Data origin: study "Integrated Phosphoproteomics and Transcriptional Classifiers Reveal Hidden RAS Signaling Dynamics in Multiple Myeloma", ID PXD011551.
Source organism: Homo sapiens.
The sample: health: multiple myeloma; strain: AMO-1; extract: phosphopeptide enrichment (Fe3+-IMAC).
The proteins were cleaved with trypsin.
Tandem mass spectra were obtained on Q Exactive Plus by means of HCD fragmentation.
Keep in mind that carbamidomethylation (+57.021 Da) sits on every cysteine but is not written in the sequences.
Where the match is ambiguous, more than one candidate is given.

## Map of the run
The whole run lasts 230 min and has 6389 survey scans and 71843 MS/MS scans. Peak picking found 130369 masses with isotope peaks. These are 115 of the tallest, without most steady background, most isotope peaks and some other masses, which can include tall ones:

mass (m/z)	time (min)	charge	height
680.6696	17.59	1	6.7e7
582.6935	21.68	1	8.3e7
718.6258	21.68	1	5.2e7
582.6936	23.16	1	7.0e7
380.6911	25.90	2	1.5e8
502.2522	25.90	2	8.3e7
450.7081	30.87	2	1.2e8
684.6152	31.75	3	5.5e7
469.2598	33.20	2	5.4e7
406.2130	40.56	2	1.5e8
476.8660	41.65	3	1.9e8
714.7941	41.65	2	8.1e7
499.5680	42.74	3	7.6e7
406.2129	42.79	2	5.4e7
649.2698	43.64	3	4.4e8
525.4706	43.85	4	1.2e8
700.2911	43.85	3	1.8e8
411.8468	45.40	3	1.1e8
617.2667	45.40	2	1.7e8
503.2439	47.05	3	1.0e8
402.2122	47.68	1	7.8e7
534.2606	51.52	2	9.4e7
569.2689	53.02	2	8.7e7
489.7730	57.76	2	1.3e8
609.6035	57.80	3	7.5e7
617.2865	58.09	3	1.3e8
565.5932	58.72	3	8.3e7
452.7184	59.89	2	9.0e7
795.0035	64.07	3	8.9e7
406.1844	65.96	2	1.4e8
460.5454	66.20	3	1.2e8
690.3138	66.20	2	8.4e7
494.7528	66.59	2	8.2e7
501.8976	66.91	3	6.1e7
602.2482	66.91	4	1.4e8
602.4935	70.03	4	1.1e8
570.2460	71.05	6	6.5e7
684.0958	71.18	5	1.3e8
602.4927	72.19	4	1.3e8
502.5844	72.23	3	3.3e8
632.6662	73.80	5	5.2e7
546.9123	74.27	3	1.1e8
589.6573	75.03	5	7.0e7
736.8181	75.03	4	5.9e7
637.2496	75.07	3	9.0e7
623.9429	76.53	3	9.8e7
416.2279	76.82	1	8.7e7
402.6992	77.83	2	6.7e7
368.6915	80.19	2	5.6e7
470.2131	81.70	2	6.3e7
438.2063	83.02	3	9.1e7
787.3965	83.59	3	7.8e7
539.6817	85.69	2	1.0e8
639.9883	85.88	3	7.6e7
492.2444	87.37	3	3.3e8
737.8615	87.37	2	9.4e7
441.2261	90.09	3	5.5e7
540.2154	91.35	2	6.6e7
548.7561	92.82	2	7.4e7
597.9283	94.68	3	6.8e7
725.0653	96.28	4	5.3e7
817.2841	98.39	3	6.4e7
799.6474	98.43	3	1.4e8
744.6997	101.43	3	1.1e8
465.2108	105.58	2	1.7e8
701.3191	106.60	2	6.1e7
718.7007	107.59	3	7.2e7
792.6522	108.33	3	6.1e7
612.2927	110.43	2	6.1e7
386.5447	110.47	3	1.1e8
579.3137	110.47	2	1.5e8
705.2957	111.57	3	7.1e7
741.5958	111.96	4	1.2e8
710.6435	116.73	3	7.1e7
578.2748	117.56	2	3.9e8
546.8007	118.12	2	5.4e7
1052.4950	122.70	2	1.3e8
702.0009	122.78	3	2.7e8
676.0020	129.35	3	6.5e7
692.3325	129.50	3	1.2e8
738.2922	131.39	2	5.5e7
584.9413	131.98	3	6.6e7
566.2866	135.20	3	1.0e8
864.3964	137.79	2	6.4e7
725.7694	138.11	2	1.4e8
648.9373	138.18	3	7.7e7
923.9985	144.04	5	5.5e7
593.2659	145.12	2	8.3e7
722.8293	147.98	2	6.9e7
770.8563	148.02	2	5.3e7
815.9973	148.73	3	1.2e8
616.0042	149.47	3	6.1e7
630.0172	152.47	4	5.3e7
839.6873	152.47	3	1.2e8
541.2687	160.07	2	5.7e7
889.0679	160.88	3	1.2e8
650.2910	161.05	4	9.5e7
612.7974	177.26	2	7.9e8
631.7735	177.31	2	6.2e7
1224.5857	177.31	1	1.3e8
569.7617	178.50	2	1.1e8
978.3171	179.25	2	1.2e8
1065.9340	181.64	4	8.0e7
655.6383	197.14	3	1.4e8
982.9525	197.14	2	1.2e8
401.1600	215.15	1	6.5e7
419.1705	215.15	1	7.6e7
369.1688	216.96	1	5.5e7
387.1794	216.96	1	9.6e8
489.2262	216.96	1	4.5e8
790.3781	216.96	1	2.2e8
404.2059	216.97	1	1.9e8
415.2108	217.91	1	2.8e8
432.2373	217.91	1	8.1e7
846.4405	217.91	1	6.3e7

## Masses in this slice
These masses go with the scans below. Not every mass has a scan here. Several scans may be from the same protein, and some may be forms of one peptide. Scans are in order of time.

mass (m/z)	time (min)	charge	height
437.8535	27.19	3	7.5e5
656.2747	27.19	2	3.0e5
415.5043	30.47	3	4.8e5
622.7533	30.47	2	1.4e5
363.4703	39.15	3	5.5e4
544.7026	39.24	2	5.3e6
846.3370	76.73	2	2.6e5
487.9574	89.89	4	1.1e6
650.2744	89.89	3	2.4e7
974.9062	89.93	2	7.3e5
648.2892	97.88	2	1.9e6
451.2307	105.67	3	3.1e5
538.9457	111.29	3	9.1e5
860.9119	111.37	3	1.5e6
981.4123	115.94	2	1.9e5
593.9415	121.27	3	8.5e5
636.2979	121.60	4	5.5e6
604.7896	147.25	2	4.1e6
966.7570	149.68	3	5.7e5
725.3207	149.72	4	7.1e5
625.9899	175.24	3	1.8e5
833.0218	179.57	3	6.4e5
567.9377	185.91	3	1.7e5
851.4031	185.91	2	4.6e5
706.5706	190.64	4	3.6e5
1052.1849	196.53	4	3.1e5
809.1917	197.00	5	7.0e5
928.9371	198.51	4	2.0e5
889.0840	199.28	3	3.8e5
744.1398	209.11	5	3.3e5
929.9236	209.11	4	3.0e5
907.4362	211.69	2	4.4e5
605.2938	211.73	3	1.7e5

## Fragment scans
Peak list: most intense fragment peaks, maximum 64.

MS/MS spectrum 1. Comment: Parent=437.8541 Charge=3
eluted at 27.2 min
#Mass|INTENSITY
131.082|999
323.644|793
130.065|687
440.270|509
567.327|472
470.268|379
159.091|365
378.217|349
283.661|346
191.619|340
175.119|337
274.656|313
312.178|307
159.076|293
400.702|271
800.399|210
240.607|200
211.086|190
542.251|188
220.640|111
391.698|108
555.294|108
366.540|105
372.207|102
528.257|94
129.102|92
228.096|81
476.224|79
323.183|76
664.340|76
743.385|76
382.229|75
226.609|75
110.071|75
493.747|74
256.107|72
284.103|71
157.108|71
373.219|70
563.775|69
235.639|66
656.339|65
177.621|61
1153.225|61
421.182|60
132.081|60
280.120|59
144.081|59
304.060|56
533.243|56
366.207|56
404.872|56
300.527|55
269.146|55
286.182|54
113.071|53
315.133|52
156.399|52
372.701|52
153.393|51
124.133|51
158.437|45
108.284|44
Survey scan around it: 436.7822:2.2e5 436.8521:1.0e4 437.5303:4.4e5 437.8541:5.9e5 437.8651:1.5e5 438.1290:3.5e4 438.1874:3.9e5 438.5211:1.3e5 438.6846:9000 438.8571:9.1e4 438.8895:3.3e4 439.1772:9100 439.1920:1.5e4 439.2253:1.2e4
Best match: SAS[Phospho]WGSTDHRK
Chance of being right: 0.99
Other candidates: none found
Protein: Protein FAM117A (FAM117A, Q9C073)
Annotated peaks: immonium H = 110.071, y1-H2O = 129.102, a2 = 131.082, b2 = 159.076, immonium W = 159.091, y3^2+ = 220.640, b3-H3PO4 = 228.096, y4-H2O^2+ = 269.146, y2-NH3 = 286.182, y7-H2O^2+ = 391.698, y7^2+ = 400.702, y3 = 440.270, y8^2+ = 493.747, y9-H3PO4^2+ = 528.257, y4 = 555.294, y10-H3PO4^2+ = 563.775, y5 = 656.339, y6 = 743.385, y7 = 800.399

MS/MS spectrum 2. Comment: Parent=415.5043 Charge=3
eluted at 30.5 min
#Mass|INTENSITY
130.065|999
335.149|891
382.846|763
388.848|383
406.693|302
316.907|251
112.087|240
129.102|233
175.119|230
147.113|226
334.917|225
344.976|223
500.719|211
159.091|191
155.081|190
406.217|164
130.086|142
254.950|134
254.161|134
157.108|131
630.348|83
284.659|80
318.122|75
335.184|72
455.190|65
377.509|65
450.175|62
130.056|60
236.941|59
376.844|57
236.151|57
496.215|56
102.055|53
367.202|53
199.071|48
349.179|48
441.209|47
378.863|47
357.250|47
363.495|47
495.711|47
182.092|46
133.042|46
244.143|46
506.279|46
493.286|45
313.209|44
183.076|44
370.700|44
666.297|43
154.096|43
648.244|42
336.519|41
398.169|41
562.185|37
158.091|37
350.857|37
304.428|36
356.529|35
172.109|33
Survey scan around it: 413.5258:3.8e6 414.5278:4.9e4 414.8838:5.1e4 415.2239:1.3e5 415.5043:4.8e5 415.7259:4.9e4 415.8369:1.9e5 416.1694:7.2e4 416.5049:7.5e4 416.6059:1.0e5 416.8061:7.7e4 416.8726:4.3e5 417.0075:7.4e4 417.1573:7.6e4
Best match: RRWS[Phospho]EDCR
Chance of being right: 0.99
Other candidates: none found
Protein: ETS domain-containing transcription factor ERF (ERF, P50548)
Annotated peaks: immonium E = 102.055, immonium R-NH3 = 112.087, immonium C(cam) = 133.042, b2^2+ = 157.108, y1-NH3 = 158.091, immonium W = 159.091, y1 = 175.119, b4-H3PO4^2+ = 284.659, b2 = 313.209, y2-NH3 = 318.122, y2 = 335.149, b5-H3PO4^2+ = 349.179, p-H3PO4^3+ = 382.846, b5^2+ = 398.169, b6-H3PO4^2+ = 406.693, y3 = 450.175, y7-H3PO4^2+ = 495.711, y7-H3PO4^2+ iso1 = 496.215, y5-H3PO4 = 648.244

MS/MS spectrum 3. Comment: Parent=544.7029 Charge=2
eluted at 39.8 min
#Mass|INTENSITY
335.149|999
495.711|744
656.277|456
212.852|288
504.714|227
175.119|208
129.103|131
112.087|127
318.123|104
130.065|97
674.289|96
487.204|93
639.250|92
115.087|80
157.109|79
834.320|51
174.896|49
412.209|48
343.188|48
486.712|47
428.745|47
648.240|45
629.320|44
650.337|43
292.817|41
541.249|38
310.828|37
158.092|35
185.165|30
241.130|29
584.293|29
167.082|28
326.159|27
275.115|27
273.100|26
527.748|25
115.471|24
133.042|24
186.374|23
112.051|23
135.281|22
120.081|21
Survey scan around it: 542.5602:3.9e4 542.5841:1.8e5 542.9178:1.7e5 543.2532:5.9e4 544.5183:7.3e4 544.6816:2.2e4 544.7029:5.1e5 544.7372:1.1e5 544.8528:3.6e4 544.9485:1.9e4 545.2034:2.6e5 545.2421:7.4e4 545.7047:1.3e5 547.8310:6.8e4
Best match: RWS[Phospho]EDCR
Chance of being right: 0.99
Other candidates: none found
Protein: ETS domain-containing transcription factor ERF (ERF, P50548)
Annotated peaks: immonium R-NH3 = 112.087, immonium C(cam) = 133.042, y1-H2O = 157.109, y1-NH3 = 158.092, y1 = 175.119, y2-NH3 = 318.123, b2-NH3 = 326.159, y2 = 335.149, b2 = 343.188, b3-H3PO4 = 412.209, p-H3PO4^2+ = 495.711, b4-H3PO4 = 541.249, y5-H3PO4 = 648.240, b5-H3PO4 = 656.277, y6-H3PO4 = 834.320

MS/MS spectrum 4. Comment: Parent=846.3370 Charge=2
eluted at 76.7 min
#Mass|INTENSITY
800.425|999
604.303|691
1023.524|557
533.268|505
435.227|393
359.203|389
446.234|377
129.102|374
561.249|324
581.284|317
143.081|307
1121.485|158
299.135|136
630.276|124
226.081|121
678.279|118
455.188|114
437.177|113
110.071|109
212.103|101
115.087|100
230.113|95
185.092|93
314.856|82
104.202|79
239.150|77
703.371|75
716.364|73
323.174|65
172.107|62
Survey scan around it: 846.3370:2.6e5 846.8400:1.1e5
Best match: AASSSS[Phospho]PGS[Phospho]PVASSPSR
Chance of being right: 0.70
Other candidates: AASS[Phospho]SSPGS[Phospho]PVASSPSR 0.10; AASSS[Phospho]SPGS[Phospho]PVASSPSR 0.10
The fragments leave the site open.
Protein: Golgi-specific brefeldin A-resistance guanine nucleotide exchange factor 1 (GBF1, Q92538)
Annotated peaks under the best match: a2 = 115.087, b2 = 143.081, internal SP = 185.092, b3-H2O = 212.103, b3 = 230.113, b4-H2O = 299.135, y3 = 359.203, y9-H3PO4^2+ = 435.227, y4 = 446.234, y5 = 533.268, y11^2+ = 561.249, y6 = 604.303, y7 = 703.371, y8 = 800.425, y11-H3PO4 = 1023.524, y11 = 1121.485

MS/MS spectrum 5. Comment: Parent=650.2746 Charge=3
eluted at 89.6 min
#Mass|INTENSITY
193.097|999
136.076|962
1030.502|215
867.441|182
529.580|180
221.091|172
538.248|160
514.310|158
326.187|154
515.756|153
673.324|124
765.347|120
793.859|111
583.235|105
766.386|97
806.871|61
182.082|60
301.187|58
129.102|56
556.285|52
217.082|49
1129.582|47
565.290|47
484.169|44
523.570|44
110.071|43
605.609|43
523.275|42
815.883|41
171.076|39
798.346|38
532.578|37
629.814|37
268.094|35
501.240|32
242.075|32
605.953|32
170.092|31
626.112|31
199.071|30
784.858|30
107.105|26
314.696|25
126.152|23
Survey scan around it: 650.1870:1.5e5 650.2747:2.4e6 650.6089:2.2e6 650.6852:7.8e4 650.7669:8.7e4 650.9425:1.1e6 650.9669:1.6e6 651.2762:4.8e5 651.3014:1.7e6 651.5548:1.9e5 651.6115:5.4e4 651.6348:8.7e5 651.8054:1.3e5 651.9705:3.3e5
Best match: GYTS[Phospho]DSEVYTDHGRPGK
Chance of being right: 0.95
Other candidates: none found
Protein: Golgi-specific brefeldin A-resistance guanine nucleotide exchange factor 1 (GBF1, Q92538)
Annotated peaks: immonium H = 110.071, y1-H2O = 129.102, immonium Y = 136.076, a2 = 193.097, internal SE-H2O = 199.071, internal SE = 217.082, b2 = 221.091, y3 = 301.187, y6^2+ = 326.187, y5 = 514.310, y9^2+ = 515.756, y10-H2O^2+ = 556.285, y10^2+ = 565.290, y11^2+ = 629.814, y12^2+ = 673.324, y14-H3PO4^2+ = 765.347, y7 = 766.386, y15-H3PO4^2+ = 815.883, y8 = 867.441, y9 = 1030.502, y10 = 1129.582

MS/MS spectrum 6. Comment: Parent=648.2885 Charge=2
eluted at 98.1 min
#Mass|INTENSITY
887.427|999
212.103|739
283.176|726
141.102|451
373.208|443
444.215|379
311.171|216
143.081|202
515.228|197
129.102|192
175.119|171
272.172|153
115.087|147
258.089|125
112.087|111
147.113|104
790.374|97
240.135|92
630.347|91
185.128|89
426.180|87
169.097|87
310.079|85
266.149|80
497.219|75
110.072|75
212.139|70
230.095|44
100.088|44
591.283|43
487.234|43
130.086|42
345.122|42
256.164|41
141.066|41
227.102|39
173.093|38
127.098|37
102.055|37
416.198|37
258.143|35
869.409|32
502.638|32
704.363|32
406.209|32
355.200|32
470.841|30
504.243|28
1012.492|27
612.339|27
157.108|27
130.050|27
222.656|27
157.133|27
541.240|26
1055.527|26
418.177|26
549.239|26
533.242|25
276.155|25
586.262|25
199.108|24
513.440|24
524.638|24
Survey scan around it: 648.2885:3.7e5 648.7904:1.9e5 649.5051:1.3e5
Best match: AAS[Phospho]VPCSVAPEK
Chance of being right: 0.99
Other candidates: none found
Protein: Protein FAM117A (FAM117A, Q9C073)
Annotated peaks: immonium E = 102.055, a2 = 115.087, y1-H2O = 129.102, y1-NH3 = 130.086, internal AP-CO = 141.102, b2 = 143.081, y1 = 147.113, internal AP = 169.097, internal PE-CO = 199.108, b3-H3PO4 = 212.103, internal PE = 227.102, internal PC-CO = 230.095, internal PC = 258.089, y2-H2O = 258.143, y2 = 276.155, b3 = 310.079, b4-H3PO4 = 311.171, internal PCS = 345.122, y3-H2O = 355.200, y3 = 373.208, internal CSVA = 418.177, y8^2+ = 444.215, internal PCSVA = 515.228, y6-H2O = 612.339, y6 = 630.347, y7 = 790.374, y8-H2O = 869.409, y8 = 887.427, y10-H3PO4 = 1055.527

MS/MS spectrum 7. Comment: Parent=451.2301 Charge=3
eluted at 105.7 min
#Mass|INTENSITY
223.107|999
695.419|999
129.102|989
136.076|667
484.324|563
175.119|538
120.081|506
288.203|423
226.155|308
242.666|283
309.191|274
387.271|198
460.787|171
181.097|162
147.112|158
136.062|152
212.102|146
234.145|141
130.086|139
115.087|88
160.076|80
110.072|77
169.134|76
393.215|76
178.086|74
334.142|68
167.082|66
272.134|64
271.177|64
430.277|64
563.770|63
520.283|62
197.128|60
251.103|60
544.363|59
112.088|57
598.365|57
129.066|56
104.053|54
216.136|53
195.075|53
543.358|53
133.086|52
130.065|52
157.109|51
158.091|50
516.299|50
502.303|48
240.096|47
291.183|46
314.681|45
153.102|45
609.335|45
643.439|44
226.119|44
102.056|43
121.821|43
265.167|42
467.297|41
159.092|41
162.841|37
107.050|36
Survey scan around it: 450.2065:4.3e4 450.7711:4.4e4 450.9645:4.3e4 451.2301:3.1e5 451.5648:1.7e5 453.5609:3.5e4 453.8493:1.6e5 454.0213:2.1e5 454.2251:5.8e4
Best match: SYT[Phospho]PKPNPVIR
Chance of being right: 0.95
Other candidates: none found
Protein: MAX gene-associated protein (MGA, Q8IWI9)
Annotated peaks: immonium R-NH3 = 112.088, immonium Y = 136.076, y1-H2O = 157.109, y1-NH3 = 158.091, internal PV-CO = 169.134, y1 = 175.119, internal PV = 197.128, internal PN = 212.102, a2 = 223.107, internal PK = 226.155, y4^2+ = 242.666, b2 = 251.103, y2-NH3 = 271.177, y2 = 288.203, b3-H3PO4 = 334.142, y3 = 387.271, y8^2+ = 460.787, y4-NH3 = 467.297, y4 = 484.324, y9-H3PO4^2+ = 502.303, y5 = 598.365, y6 = 695.419

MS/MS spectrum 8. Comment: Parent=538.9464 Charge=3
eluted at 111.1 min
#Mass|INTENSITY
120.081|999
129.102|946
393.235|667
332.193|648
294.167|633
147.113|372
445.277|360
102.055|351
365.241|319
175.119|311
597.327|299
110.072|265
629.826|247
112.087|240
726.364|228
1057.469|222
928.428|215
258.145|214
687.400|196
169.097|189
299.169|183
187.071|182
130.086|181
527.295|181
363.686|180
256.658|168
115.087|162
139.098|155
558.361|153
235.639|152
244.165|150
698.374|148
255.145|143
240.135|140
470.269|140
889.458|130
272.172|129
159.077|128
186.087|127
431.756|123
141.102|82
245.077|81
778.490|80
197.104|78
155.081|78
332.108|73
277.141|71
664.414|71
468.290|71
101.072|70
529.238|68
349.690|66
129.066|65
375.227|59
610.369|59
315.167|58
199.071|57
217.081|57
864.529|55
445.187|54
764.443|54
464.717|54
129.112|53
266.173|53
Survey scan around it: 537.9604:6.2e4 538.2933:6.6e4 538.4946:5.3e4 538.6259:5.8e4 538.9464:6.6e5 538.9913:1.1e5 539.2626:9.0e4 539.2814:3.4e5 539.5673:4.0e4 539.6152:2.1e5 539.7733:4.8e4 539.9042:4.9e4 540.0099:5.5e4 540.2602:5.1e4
Best match: RHVFGESDELIGQK
Chance of being right: 0.99
Other candidates: none found
Protein: Triosephosphate isomerase (TPI1, P60174)
Annotated peaks: immonium Q = 101.072, immonium E = 102.055, immonium H = 110.072, immonium R-NH3 = 112.087, immonium F = 120.081, y1-H2O = 129.102, a1 = 129.112, y1-NH3 = 130.086, y1 = 147.113, internal GE-CO = 159.077, internal GQ = 186.087, internal GE = 187.071, internal ES-H2O = 199.071, internal ES = 217.081, internal DE = 245.077, y2-NH3 = 258.145, a2 = 266.173, b2-NH3 = 277.141, b2 = 294.167, b5^2+ = 299.169, y3-NH3 = 315.167, internal ESD = 332.108, y3 = 332.193, b6^2+ = 363.686, a3 = 365.241, b3-H2O = 375.227, b3 = 393.235, y4 = 445.277, b8^2+ = 464.717, b9^2+ = 529.238, y5 = 558.361, b5 = 597.327, y6 = 687.400, a6 = 698.374, b6 = 726.364, y8 = 889.458, b8 = 928.428, b9 = 1057.469

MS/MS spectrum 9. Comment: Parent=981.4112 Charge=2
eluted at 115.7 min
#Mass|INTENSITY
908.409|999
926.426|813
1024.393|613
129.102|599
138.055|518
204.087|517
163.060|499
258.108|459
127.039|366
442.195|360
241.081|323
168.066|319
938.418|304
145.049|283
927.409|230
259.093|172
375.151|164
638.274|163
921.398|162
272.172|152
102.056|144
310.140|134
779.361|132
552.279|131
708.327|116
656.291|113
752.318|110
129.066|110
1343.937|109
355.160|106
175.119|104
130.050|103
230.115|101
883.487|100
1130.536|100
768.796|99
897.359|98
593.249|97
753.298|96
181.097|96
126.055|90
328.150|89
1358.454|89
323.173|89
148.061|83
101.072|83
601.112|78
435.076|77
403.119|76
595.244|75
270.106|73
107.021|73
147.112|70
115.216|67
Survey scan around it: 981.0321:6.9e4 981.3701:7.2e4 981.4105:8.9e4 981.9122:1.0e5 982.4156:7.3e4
Best match: AGEAPTENPAPPTQQSS[Phospho]AE
Chance of being right: 0.45
Other candidates: AGEAPTENPAPPTQQS[Phospho]SAE 0.40; something unlisted 0.15
The fragments leave the site open.
Protein: Y-box-binding protein 3 (YBX3, P16989)
Annotated peaks under the best match: a2 = 101.072, immonium E = 102.056, b2 = 129.066, y1-H2O = 130.050, y1 = 148.061, a3 = 230.115, b3 = 258.108, internal PTE-H2O = 310.140, internal PTE = 328.150, internal GEAP = 355.160, y4-H3PO4 = 375.151, internal PTEN = 442.195, internal PPTQQ = 552.279, b7-H2O = 638.274, b7 = 656.291, b8-H2O = 752.318, b8-NH3 = 753.298, b10-NH3 = 921.398, y9-H3PO4 = 926.426, b10 = 938.418, y9 = 1024.393

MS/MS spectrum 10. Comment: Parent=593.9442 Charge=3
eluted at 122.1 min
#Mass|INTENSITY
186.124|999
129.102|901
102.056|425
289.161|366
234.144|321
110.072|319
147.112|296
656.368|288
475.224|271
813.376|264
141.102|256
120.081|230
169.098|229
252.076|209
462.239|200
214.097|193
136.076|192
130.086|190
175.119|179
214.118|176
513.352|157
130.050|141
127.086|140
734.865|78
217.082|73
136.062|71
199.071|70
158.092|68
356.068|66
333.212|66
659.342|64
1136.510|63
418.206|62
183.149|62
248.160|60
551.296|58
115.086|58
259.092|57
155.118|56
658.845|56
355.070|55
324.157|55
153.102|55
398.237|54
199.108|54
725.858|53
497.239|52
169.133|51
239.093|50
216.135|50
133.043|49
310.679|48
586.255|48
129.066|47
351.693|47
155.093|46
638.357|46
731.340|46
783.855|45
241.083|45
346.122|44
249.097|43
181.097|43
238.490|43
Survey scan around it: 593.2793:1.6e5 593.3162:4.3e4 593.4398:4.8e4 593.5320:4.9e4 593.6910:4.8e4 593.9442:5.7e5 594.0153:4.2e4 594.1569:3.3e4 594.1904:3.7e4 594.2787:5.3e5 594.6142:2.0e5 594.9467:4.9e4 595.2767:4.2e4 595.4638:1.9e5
Best match: NVSEELDRT[Phospho]PPEVSK
Chance of being right: 0.80
Other candidates: NVS[Phospho]EELDRTPPEVSK 0.05
The fragments leave the site open.
Protein: Splicing factor 3B subunit 3 (SF3B3, Q15393)
Annotated peaks under the best match: immonium E = 102.056, y1-H2O = 129.102, y1-NH3 = 130.086, y1 = 147.112, a2 = 186.124, b2 = 214.118, y2-H2O = 216.135, y2 = 234.144, internal PPE = 324.157, y3 = 333.212, internal SEE = 346.122, y8^2+ = 497.239, y12-H2O^2+ = 731.340, y13-H3PO4^2+ = 734.865, y13^2+ = 783.855

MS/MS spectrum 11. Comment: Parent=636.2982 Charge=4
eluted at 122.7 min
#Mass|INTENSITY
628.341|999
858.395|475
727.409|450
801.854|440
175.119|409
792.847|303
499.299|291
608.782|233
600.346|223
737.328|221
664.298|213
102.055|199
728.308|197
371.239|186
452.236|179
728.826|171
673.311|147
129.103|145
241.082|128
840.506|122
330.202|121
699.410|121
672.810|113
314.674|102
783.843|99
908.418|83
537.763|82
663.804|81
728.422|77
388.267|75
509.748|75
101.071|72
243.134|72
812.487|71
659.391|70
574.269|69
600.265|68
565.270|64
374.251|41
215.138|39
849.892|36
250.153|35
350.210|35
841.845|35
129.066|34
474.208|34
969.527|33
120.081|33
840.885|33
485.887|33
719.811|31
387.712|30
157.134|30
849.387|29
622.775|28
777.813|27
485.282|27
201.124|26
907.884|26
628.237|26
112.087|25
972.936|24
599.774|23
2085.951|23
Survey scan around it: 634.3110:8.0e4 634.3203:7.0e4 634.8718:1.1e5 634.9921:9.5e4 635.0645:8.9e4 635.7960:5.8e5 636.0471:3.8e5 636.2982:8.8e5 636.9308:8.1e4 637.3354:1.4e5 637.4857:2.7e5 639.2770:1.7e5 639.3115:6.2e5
Best match: unknown

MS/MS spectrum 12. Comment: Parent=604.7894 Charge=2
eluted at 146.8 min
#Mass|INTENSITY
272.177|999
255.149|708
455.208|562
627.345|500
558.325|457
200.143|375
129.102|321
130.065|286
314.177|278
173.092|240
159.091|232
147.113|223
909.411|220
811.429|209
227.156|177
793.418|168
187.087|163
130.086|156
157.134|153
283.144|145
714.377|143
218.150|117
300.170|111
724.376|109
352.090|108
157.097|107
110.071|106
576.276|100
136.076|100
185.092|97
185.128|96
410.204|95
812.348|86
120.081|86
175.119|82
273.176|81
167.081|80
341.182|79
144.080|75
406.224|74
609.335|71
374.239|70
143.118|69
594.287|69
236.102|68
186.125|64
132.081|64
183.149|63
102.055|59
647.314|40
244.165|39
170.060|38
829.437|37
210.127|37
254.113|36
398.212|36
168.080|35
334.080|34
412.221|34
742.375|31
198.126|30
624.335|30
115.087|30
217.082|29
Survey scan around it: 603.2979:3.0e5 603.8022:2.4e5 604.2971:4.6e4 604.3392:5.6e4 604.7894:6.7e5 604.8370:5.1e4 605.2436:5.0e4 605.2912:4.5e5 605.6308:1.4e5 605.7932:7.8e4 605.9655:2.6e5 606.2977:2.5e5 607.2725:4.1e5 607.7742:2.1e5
Best match: WLPSS[Phospho]PSGVAK
Chance of being right: 0.98
Other candidates: none found
Protein: MAX gene-associated protein (MGA, Q8IWI9)
Annotated peaks: y1-H2O = 129.102, y1-NH3 = 130.086, y1 = 147.113, internal GV = 157.097, immonium W = 159.091, internal PS-H2O = 167.081, internal PS = 185.092, y2 = 218.150, a2 = 272.177, b2 = 300.170, y7-H3PO4^2+ = 314.177, internal PSS[Phospho]-H2O = 334.080, internal PSGV = 341.182, internal PSS[Phospho] = 352.090, y4 = 374.239, internal PSGVA = 412.221, y9^2+ = 455.208, y6 = 558.325, y7-H3PO4 = 627.345, y8-H3PO4 = 714.377, y9-H3PO4 = 811.429, y8 = 812.348, y9 = 909.411

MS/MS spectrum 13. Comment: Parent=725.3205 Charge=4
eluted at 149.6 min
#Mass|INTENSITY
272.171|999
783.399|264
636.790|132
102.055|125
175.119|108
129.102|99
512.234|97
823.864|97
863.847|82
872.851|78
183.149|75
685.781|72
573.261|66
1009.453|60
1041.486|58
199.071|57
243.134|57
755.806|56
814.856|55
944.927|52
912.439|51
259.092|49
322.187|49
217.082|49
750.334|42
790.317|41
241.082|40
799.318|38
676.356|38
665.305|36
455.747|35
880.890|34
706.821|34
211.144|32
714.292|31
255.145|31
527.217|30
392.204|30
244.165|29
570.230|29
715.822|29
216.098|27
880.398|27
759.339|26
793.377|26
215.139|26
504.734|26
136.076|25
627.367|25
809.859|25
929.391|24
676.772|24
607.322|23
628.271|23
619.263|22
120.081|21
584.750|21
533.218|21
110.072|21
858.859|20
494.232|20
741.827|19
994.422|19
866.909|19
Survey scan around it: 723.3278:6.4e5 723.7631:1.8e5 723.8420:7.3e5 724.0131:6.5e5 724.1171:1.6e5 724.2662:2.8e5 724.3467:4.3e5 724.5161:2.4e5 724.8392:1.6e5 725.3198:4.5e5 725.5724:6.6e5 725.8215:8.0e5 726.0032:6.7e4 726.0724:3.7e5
Best match: RLGRGSVS[Phospho]DCSDGTSELEEPLGEDPR
Chance of being right: 0.85
Other candidates: RLGRGS[Phospho]VSDCSDGTSELEEPLGEDPR 0.15
The fragments leave the site open.
Protein: ETS domain-containing transcription factor ERF (ERF, P50548)
Annotated peaks under the best match: immonium E = 102.055, y1 = 175.119, internal PL-CO = 183.149, internal SE-H2O = 199.071, internal PL = 211.144, internal EL-CO = 215.139, internal SE = 217.082, internal EE-H2O = 241.082, internal EL = 243.134, y2-NH3 = 255.145, internal EE = 259.092, y2 = 272.171, y7^2+ = 392.204, b9-H3PO4^2+ = 455.747, b9^2+ = 504.734, y9-H2O^2+ = 512.234, y5 = 573.261, b10^2+ = 584.750, b11-H2O^2+ = 619.263, b6 = 627.367, b11^2+ = 628.271, b12-H3PO4^2+ = 636.790, b13-H3PO4^2+ = 665.305, b12-H2O^2+ = 676.772, b12^2+ = 685.781, b13^2+ = 714.292, b14-H3PO4^2+ = 715.822, b14-H2O^2+ = 755.806, b15-H3PO4^2+ = 759.339, y7 = 783.399, b15-H2O^2+ = 799.318, b16-H3PO4^2+ = 823.864, b16-H2O^2+ = 863.847, b16^2+ = 872.851, b17-H3PO4^2+ = 880.398, y8 = 912.439, b17^2+ = 929.391, b18-H3PO4^2+ = 944.927, y18-H2O^2+ = 994.422, b19-H3PO4^2+ = 1009.453, y9 = 1041.486

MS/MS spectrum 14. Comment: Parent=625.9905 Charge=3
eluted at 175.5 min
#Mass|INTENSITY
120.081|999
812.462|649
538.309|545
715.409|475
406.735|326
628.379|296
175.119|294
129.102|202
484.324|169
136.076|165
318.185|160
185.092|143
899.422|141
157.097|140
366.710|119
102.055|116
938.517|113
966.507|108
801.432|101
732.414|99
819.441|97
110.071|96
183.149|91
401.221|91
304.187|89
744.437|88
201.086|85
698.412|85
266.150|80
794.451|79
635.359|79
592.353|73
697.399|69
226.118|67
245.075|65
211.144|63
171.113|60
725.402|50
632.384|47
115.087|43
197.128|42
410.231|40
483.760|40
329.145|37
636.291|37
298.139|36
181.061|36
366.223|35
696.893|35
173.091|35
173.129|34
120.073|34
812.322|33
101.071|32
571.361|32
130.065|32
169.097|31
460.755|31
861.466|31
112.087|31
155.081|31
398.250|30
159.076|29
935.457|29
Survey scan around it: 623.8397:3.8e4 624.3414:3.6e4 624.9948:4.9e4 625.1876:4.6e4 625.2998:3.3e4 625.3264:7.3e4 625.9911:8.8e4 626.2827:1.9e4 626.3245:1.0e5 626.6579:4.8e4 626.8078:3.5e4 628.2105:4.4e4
Best match: GALRAS[Phospho]PPSFPSGSPVLR
Chance of being right: 0.99
Other candidates: none found
Protein: Protein FAM117A (FAM117A, Q9C073)
Annotated peaks: a2 = 101.071, immonium R-NH3 = 112.087, immonium F = 120.081, internal PS-CO = 157.097, y1 = 175.119, internal PS = 185.092, internal PV = 197.128, b7-H3PO4^2+ = 318.185, internal PSGS = 329.145, b8-H3PO4^2+ = 366.710, b4 = 398.250, y8^2+ = 406.735, b9-H3PO4^2+ = 410.231, b10-H3PO4^2+ = 483.760, y4 = 484.324, b6-H3PO4 = 538.309, y5 = 571.361, y6 = 628.379, b7-H3PO4 = 635.359, b6 = 636.291, y7-H2O = 697.399, y7 = 715.409, b8-H3PO4 = 732.414, y8-H2O = 794.451, y8 = 812.462, b9-H3PO4 = 819.441, b9-H2O = 899.422, b10-H3PO4 = 966.507

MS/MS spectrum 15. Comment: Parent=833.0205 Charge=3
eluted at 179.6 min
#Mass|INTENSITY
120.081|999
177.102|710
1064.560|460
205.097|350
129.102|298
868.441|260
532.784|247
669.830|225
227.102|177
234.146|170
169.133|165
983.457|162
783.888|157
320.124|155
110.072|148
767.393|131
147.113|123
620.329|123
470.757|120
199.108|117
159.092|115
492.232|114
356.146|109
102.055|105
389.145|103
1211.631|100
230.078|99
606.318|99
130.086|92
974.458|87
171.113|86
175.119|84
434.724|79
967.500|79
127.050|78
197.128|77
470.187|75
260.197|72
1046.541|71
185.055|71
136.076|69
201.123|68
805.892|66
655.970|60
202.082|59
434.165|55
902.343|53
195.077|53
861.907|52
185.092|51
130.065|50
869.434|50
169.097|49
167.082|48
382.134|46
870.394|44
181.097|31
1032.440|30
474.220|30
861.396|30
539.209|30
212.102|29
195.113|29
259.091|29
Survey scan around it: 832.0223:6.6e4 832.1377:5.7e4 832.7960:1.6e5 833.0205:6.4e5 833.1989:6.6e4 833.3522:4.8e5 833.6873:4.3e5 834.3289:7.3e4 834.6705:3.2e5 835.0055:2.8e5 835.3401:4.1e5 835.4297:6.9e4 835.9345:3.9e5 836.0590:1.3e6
Best match: GFDNPEENS[Phospho]SEFPVTFKEESK
Chance of being right: 0.55
Other candidates: GFDNPEENSS[Phospho]EFPVTFKEESK 0.45
The fragments leave the site open.
Protein: MAX gene-associated protein (MGA, Q8IWI9)
Annotated peaks under the best match: immonium E = 102.055, immonium F = 120.081, y1-H2O = 129.102, y1-NH3 = 130.086, y1 = 147.113, internal PV-CO = 169.133, a2 = 177.102, internal PV = 197.128, internal PE-CO = 199.108, internal VT = 201.123, internal DN-CO = 202.082, b2 = 205.097, internal NP = 212.102, internal PE = 227.102, internal DN = 230.078, y2 = 234.146, internal EE = 259.091, b3 = 320.124, internal PEE = 356.146, b4 = 434.165, y7^2+ = 434.724, internal NPEE = 470.187, y4-H2O = 474.220, y4 = 492.232, y9^2+ = 532.784, y10^2+ = 606.318, y5 = 620.329, y6 = 767.393, y14-H3PO4^2+ = 805.892, y7 = 868.441, y8 = 967.500, y17-H3PO4^2+ = 983.457, y17^2+ = 1032.440, y9 = 1064.560, y10 = 1211.631

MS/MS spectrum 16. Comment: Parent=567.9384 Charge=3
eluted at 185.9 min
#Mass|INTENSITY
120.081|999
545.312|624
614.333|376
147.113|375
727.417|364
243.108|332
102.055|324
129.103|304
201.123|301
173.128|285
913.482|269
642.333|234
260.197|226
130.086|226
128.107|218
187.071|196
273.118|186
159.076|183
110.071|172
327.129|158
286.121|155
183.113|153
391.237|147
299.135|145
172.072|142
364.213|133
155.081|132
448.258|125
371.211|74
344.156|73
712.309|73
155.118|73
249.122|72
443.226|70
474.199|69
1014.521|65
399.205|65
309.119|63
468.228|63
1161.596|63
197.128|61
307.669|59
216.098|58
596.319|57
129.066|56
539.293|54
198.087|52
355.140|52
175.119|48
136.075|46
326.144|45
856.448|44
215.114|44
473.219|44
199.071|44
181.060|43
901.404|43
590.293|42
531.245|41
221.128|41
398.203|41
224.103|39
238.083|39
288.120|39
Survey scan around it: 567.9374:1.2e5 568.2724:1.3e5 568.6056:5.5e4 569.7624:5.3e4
Best match: VTNGAFTGEIS[Phospho]PGMIK
Chance of being right: 0.99
Other candidates: none found
Protein: Triosephosphate isomerase (TPI1, P60174)
Annotated peaks: immonium E = 102.055, immonium F = 120.081, internal GA = 129.066, y1-H2O = 129.103, y1-NH3 = 130.086, y1 = 147.113, internal PG = 155.081, internal TG = 159.076, internal NG = 172.072, a2 = 173.128, b2-H2O = 183.113, internal GE = 187.071, internal TN-H2O = 198.087, b2 = 201.123, internal TN = 216.098, internal FT-CO = 221.128, internal NGA = 243.108, internal FT = 249.122, y2 = 260.197, internal TNG = 273.118, internal PGM = 286.121, internal TGE = 288.120, y6-H3PO4^2+ = 307.669, internal TNGA = 344.156, y7-H3PO4^2+ = 364.213, y3 = 391.237, internal PGMI = 399.205, b5 = 443.226, y4 = 448.258, y5 = 545.312, b6 = 590.293, y6-H3PO4 = 614.333, y6 = 712.309, y7-H3PO4 = 727.417, y9-H3PO4 = 913.482, y10-H3PO4 = 1014.521, y11-H3PO4 = 1161.596

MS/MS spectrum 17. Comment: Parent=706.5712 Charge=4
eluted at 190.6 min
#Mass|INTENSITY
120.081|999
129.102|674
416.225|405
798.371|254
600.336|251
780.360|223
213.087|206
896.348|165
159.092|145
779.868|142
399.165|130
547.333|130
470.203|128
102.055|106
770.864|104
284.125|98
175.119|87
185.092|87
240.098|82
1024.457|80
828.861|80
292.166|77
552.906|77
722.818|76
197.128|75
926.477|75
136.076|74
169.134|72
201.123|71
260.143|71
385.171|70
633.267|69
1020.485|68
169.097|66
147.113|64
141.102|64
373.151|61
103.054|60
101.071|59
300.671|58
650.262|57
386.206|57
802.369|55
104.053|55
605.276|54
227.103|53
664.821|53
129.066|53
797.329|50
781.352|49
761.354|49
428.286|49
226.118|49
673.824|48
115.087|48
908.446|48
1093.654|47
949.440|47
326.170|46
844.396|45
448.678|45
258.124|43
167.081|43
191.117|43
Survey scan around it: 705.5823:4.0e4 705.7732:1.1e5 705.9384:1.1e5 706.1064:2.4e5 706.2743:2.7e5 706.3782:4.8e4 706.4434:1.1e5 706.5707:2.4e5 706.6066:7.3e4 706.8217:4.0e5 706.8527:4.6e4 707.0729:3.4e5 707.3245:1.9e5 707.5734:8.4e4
Best match: MKTPADTGFAFPDWAYKPESS[Phospho]PGSR
Chance of being right: 0.70
Other candidates: MKTPADTGFAFPDWAYKPES[Phospho]SPGSR 0.20
The fragments leave the site open.
Protein: ETS domain-containing transcription factor ERF (ERF, P50548)
Annotated peaks under the best match: immonium E = 102.055, immonium M = 104.053, immonium F = 120.081, immonium Y = 136.076, internal PA-CO = 141.102, immonium W = 159.092, internal PA = 169.097, y1 = 175.119, internal PD-CO = 185.092, internal PD = 213.087, internal PE = 227.103, internal WA = 258.124, b2 = 260.143, internal PAD = 284.125, internal YK = 292.166, internal DWA = 373.151, internal TPAD = 385.171, internal PDW = 399.165, y4 = 416.225, y8^2+ = 448.678, internal PDWA = 470.203, y14^3+ = 552.906, internal PDWAY = 633.267, y12-H3PO4^2+ = 673.824, y12^2+ = 722.818, y14-H3PO4^2+ = 779.868, y8-H3PO4 = 798.371, b8 = 802.369, y14^2+ = 828.861, y8 = 896.348, y9-H3PO4 = 926.477, b9 = 949.440, b10 = 1020.485, y9 = 1024.457

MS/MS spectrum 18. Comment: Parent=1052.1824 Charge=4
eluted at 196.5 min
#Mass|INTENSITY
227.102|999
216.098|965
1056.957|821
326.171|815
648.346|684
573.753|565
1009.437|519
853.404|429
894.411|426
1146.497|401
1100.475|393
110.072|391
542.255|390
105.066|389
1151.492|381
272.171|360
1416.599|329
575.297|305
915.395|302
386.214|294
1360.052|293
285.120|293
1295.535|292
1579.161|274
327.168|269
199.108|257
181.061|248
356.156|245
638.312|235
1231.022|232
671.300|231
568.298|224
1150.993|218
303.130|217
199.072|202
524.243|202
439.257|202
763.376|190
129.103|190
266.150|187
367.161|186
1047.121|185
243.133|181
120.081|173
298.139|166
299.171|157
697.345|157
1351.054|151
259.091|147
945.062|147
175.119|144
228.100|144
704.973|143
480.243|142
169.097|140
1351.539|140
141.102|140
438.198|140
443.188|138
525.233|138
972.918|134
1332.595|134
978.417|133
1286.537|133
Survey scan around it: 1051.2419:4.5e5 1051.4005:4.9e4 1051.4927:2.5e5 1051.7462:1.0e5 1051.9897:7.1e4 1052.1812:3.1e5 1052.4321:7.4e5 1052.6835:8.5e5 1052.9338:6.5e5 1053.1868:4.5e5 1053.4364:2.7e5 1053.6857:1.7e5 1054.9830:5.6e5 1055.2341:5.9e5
Best match: SQSAS[Phospho]VES[Phospho]IPEVLEECTSPADHSDSASVHDMDYVNPR
Chance of being right: 0.80
Other candidates: SQS[Phospho]ASVES[Phospho]IPEVLEECTSPADHSDSASVHDMDYVNPR 0.20
The fragments leave the site open.
Protein: Golgi-specific brefeldin A-resistance guanine nucleotide exchange factor 1 (GBF1, Q92538)
Annotated peaks under the best match: immonium H = 110.072, internal PA-CO = 141.102, internal PA = 169.097, y1 = 175.119, b2-NH3 = 199.072, internal PE-CO = 199.108, b2 = 216.098, internal PE = 227.102, internal LE = 243.133, internal EE = 259.091, y2 = 272.171, b3-H2O = 285.120, b3 = 303.130, internal PEV = 326.171, b4-H2O = 356.156, y3 = 386.214, internal IPEV = 439.257, b5-H3PO4 = 443.188, b6-H3PO4 = 542.255, internal PEVLE = 568.298, y9^2+ = 573.753, y5 = 648.346, b7-H3PO4 = 671.300, internal PEVLEE = 697.345, y19^3+ = 704.973, y6 = 763.376, y7 = 894.411, y16^2+ = 915.395, y17^2+ = 972.918, y8 = 1009.437, y19^2+ = 1056.957, y20^2+ = 1100.475, y9 = 1146.497, y21^2+ = 1150.993, y21^2+ iso1 = 1151.492, y22^2+ = 1231.022, y23-H2O^2+ = 1286.537, y23^2+ = 1295.535, y11 = 1332.595, y24-H2O^2+ = 1351.054, y24-NH3^2+ = 1351.539, y24^2+ = 1360.052, y25^2+ = 1416.599, y28^2+ = 1579.161

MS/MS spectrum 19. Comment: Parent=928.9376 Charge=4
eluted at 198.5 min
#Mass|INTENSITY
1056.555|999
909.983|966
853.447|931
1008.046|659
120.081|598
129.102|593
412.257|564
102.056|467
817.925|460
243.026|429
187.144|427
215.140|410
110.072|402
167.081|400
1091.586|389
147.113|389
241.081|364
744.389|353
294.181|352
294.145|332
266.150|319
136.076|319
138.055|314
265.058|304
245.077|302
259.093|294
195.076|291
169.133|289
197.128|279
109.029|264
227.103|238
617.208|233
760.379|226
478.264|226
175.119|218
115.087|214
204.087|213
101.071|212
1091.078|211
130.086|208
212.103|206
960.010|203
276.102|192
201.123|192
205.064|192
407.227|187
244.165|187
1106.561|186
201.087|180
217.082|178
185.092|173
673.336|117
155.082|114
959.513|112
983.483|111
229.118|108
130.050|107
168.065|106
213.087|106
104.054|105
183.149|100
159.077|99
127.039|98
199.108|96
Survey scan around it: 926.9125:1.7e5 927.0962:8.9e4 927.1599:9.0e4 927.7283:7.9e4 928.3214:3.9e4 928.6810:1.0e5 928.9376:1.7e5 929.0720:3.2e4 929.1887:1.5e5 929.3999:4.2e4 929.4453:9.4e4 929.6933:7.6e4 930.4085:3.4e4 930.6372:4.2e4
Best match: ASS[Phospho]PGHPAFLEDGSPS[Phospho]PVLAFAASPRPNHSYIFK at M+1
Chance of being right: 0.70
Other candidates: ASS[Phospho]PGHPAFLEDGS[Phospho]PSPVLAFAASPRPNHSYIFK at M+1 0.15; something unlisted 0.15
The fragments leave the site open.
Protein: Protein FAM117A (FAM117A, Q9C073), if the peptide is right
Annotated peaks under the best match: immonium E = 102.056, immonium H = 110.072, immonium F = 120.081, y1-H2O = 129.102, y1-NH3 = 130.086, immonium Y = 136.076, y1 = 147.113, b2 = 159.077, y2 = 294.181, b6 = 617.208, y13^2+ = 744.389, y20^3+ = 760.379, y14^2+ = 817.925, y15^2+ = 853.447, y16^2+ = 909.983, y17^2+ = 959.513, y17^2+ iso1 = 960.010, y18^2+ = 1008.046, y20-H3PO4^2+ = 1091.078, y20-H3PO4^2+ iso1 = 1091.586

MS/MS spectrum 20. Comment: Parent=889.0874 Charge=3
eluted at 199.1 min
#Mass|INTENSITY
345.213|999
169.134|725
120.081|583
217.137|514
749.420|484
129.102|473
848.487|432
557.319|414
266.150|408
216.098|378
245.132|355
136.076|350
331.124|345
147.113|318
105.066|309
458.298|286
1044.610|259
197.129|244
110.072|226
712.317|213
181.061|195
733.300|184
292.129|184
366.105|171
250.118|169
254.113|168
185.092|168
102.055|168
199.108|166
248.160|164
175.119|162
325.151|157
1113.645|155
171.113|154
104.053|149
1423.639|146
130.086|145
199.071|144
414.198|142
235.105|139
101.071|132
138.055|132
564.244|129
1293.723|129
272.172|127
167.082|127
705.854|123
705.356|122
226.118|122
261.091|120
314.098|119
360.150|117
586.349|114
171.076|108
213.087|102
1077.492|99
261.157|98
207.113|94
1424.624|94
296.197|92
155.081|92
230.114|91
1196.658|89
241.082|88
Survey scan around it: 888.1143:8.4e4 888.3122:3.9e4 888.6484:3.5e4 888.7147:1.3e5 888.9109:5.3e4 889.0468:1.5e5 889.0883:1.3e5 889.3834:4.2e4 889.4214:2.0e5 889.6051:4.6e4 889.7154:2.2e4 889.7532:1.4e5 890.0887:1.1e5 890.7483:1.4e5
Best match: LMETSMGFSSNAPTS[Phospho]PVVYQLPTK
Chance of being right: 0.85
Other candidates: something unlisted 0.15
Protein: MAX gene-associated protein (MGA, Q8IWI9)
Annotated peaks: immonium Q = 101.071, immonium E = 102.055, immonium M = 104.053, immonium F = 120.081, y1-H2O = 129.102, y1-NH3 = 130.086, immonium Y = 136.076, y1 = 147.113, internal PV-CO = 169.134, internal PT-CO = 171.113, internal PV = 197.129, internal PT = 199.108, internal FS-CO = 207.113, a2 = 217.137, internal FS = 235.105, b2 = 245.132, y2 = 248.160, internal ME = 261.091, internal YQ = 292.129, internal PVV = 296.197, y3 = 345.213, internal SSNA = 360.150, internal PTS[Phospho] = 366.105, y4 = 458.298, y10-H3PO4^2+ = 557.319, y5 = 586.349, y12^2+ = 705.356, y12^2+ iso1 = 705.854, y6 = 749.420, y7 = 848.487, y9 = 1044.610

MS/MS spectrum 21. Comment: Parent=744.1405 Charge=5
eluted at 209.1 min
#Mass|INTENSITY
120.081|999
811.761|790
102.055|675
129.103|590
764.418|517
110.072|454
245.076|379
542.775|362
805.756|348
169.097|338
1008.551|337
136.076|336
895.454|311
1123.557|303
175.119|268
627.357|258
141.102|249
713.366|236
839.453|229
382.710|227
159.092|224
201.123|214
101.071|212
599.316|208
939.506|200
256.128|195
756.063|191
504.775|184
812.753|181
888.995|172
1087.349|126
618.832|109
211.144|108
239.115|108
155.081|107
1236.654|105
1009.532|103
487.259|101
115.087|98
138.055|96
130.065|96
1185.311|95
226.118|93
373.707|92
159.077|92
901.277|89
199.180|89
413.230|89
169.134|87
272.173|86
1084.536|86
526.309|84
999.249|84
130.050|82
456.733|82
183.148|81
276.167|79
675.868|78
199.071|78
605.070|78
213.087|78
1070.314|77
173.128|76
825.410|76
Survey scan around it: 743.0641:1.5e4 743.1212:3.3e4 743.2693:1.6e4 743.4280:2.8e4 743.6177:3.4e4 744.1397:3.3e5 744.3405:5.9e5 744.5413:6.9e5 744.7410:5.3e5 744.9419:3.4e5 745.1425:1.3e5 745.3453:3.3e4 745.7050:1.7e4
Best match: GGQS[Phospho]DDDEDEGVPASYHTVSLQLLDLMHTLHTR
Chance of being right: 0.90
Other candidates: GGQSDDDEDEGVPAS[Phospho]YHTVSLQLLDLMHTLHTR 0.05
The fragments leave the site open.
Protein: a variant or close relative of Golgi-specific brefeldin A-resistance guanine nucleotide exchange factor 1 (GBF1, Q92538)
Annotated peaks under the best match: immonium Q = 101.071, immonium E = 102.055, immonium H = 110.072, immonium Y = 136.076, internal PA-CO = 141.102, internal AS = 159.077, internal PA = 169.097, internal TV-CO = 173.128, y1 = 175.119, internal TV = 201.123, internal HT = 239.115, internal DE = 245.076, internal PAS = 256.128, y2 = 276.167, y6-H2O^2+ = 373.707, y6^2+ = 382.710, y3 = 413.230, y8^2+ = 504.775, y4 = 526.309, y10^2+ = 618.832, y5 = 627.357, y6 = 764.418, y21^3+ = 811.761, y14^2+ = 839.453, y15^2+ = 888.995, y7 = 895.454, b9-H3PO4 = 901.277, y16^2+ = 939.506, b9 = 999.249, y8 = 1008.551, b11-H3PO4 = 1087.349, y9 = 1123.557, b11 = 1185.311, y10 = 1236.654

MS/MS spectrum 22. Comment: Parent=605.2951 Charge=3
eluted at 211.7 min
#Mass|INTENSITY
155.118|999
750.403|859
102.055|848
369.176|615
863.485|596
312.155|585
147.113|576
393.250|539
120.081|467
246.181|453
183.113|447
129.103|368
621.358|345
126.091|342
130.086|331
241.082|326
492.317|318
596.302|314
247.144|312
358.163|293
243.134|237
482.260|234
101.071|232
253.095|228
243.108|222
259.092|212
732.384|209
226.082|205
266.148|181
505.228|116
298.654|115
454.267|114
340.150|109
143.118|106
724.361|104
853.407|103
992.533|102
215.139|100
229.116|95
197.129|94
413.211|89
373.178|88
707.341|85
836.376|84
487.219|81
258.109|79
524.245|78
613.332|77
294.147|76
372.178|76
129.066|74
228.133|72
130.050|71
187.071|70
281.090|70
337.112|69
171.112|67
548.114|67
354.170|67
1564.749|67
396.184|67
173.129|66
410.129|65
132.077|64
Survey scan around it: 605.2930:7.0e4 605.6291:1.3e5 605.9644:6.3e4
Best match: S[Phospho]LEGLNQELEEVFVK
Chance of being right: 0.99
Other candidates: none found
Protein: Protein FAM117A (FAM117A, Q9C073)
Annotated peaks: immonium Q = 101.071, immonium E = 102.055, immonium F = 120.081, y1-H2O = 129.103, y1-NH3 = 130.086, internal GL-CO = 143.118, y1 = 147.113, internal GL = 171.112, b2-H3PO4 = 183.113, internal EG = 187.071, y3^2+ = 197.129, internal LE-CO = 215.139, internal LN = 228.133, internal EV = 229.116, internal EE-H2O = 241.082, internal NQ = 243.108, internal LE = 243.134, y2 = 246.181, internal VF = 247.144, a2 = 253.095, internal QE = 258.109, internal EE = 259.092, b2 = 281.090, b3-H3PO4 = 312.155, internal EEV-H2O = 340.150, internal EEV = 358.163, b4-H3PO4 = 369.176, internal ELE = 372.178, y3 = 393.250, b3 = 410.129, internal GLNQ = 413.211, b5-H3PO4 = 482.260, y4 = 492.317, internal EEVF = 505.228, b6-H3PO4 = 596.302, y5 = 621.358, b7-H3PO4 = 724.361, y6-H2O = 732.384, y6 = 750.403, b8-H3PO4 = 853.407, y7 = 863.485, y8 = 992.533

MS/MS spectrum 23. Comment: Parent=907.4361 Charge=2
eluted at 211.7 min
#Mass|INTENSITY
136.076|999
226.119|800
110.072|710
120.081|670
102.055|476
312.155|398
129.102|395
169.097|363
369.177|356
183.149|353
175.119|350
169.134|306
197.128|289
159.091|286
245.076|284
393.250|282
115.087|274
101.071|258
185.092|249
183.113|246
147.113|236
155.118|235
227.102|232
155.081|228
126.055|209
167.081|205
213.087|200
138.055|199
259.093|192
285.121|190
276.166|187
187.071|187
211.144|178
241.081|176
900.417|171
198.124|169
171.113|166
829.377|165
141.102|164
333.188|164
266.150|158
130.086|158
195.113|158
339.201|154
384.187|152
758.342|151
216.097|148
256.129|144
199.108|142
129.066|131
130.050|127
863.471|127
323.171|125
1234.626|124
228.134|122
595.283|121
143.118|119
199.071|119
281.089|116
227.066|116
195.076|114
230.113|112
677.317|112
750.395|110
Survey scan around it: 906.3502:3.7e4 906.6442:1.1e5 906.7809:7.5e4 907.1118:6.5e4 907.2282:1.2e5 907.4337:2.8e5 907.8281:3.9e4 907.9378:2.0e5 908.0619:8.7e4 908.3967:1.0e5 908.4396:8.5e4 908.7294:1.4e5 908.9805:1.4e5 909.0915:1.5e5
The same neutral mass as scan 22, in a different charge state and at about the same time. Recurring here: that scan's b2, y1, y3, y6 and y7.
Best match: S[Phospho]LEGLNQELEEVFVK
Chance of being right: 0.99
Other candidates: none found
Protein: Protein FAM117A (FAM117A, Q9C073)
Annotated peaks: immonium Q = 101.071, immonium E = 102.055, immonium F = 120.081, y1-H2O = 129.102, y1-NH3 = 130.086, y1 = 147.113, b2-H3PO4 = 183.113, b2 = 281.089, b3-H3PO4 = 312.155, b4-H3PO4 = 369.177, y3 = 393.250, y6 = 750.395, y7 = 863.471, y10 = 1234.626

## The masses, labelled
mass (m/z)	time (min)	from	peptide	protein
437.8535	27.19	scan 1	SAS[Phospho]WGSTDHRK	FAM117A
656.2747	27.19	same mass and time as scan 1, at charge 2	SAS[Phospho]WGSTDHRK	FAM117A
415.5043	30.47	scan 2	RRWS[Phospho]EDCR	ERF
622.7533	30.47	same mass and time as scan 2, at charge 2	RRWS[Phospho]EDCR	ERF
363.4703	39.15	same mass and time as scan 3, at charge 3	RWS[Phospho]EDCR	ERF
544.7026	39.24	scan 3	RWS[Phospho]EDCR	ERF
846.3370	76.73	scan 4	AASSSS[Phospho]PGS[Phospho]PVASSPSR (site uncertain)	GBF1
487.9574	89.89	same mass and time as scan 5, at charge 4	GYTS[Phospho]DSEVYTDHGRPGK	GBF1
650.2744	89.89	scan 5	GYTS[Phospho]DSEVYTDHGRPGK	GBF1
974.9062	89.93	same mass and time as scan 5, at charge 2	GYTS[Phospho]DSEVYTDHGRPGK	GBF1
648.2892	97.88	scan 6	AAS[Phospho]VPCSVAPEK	FAM117A
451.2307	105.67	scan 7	SYT[Phospho]PKPNPVIR	MGA
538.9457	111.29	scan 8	RHVFGESDELIGQK	TPI1
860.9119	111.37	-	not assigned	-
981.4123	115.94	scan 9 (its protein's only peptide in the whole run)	AGEAPTENPAPPTQQSS[Phospho]AE (site uncertain)	YBX3 (rests on one peptide)
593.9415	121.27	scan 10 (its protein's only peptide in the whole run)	NVSEELDRT[Phospho]PPEVSK (site uncertain)	SF3B3 (rests on one peptide)
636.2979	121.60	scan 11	not assigned	-
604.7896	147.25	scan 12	WLPSS[Phospho]PSGVAK	MGA
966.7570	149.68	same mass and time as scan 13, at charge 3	RLGRGSVS[Phospho]DCSDGTSELEEPLGEDPR (site uncertain)	ERF
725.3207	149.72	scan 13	RLGRGSVS[Phospho]DCSDGTSELEEPLGEDPR (site uncertain)	ERF
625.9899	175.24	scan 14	GALRAS[Phospho]PPSFPSGSPVLR	FAM117A
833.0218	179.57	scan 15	GFDNPEENS[Phospho]SEFPVTFKEESK (site uncertain)	MGA
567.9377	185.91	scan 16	VTNGAFTGEIS[Phospho]PGMIK	TPI1
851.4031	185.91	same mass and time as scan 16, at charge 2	VTNGAFTGEIS[Phospho]PGMIK	TPI1
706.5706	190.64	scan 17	MKTPADTGFAFPDWAYKPESS[Phospho]PGSR (site uncertain)	ERF
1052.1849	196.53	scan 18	SQSAS[Phospho]VES[Phospho]IPEVLEECTSPADHSDSASVHDMDYVNPR (site uncertain)	GBF1
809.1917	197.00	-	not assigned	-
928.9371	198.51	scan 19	ASS[Phospho]PGHPAFLEDGSPS[Phospho]PVLAFAASPRPNHSYIFK at M+1 (uncertain)	FAM117A, if the peptide is right
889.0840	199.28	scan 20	LMETSMGFSSNAPTS[Phospho]PVVYQLPTK	MGA
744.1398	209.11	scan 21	GGQS[Phospho]DDDEDEGVPASYHTVSLQLLDLMHTLHTR (site uncertain)	a variant or close relative of GBF1
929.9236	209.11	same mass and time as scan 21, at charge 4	GGQS[Phospho]DDDEDEGVPASYHTVSLQLLDLMHTLHTR (site uncertain)	a variant or close relative of GBF1
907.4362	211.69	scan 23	S[Phospho]LEGLNQELEEVFVK	FAM117A
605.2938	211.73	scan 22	S[Phospho]LEGLNQELEEVFVK	FAM117A

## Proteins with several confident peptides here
- Scans 1, 6, 14, 22 and 23: 4 peptides of Protein FAM117A (FAM117A, Q9C073). These scans cover residues 65-76, 143-153, 188-205 and 213-227 of its 453 residues. Scan 19 may belong here too.
- Scans 2, 3, 13 and 17: 4 peptides of ETS domain-containing transcription factor ERF (ERF, P50548). These scans cover residues 1-25, 180-205 and 486-493 of its 548 residues.
- Scans 4, 5, 18 and 21: 4 peptides of Golgi-specific brefeldin A-resistance guanine nucleotide exchange factor 1 (GBF1, Q92538) or of its close relatives.
- Scans 7, 12, 15 and 20: 4 peptides of MAX gene-associated protein (MGA, Q8IWI9). These scans cover residues 445-455, 837-860, 1211-1221 and 2119-2139 of its 3065 residues.
- Scans 8 and 16: 2 peptides of Triosephosphate isomerase (TPI1, P60174). These scans cover residues 70-85 and 100-113 of its 249 residues.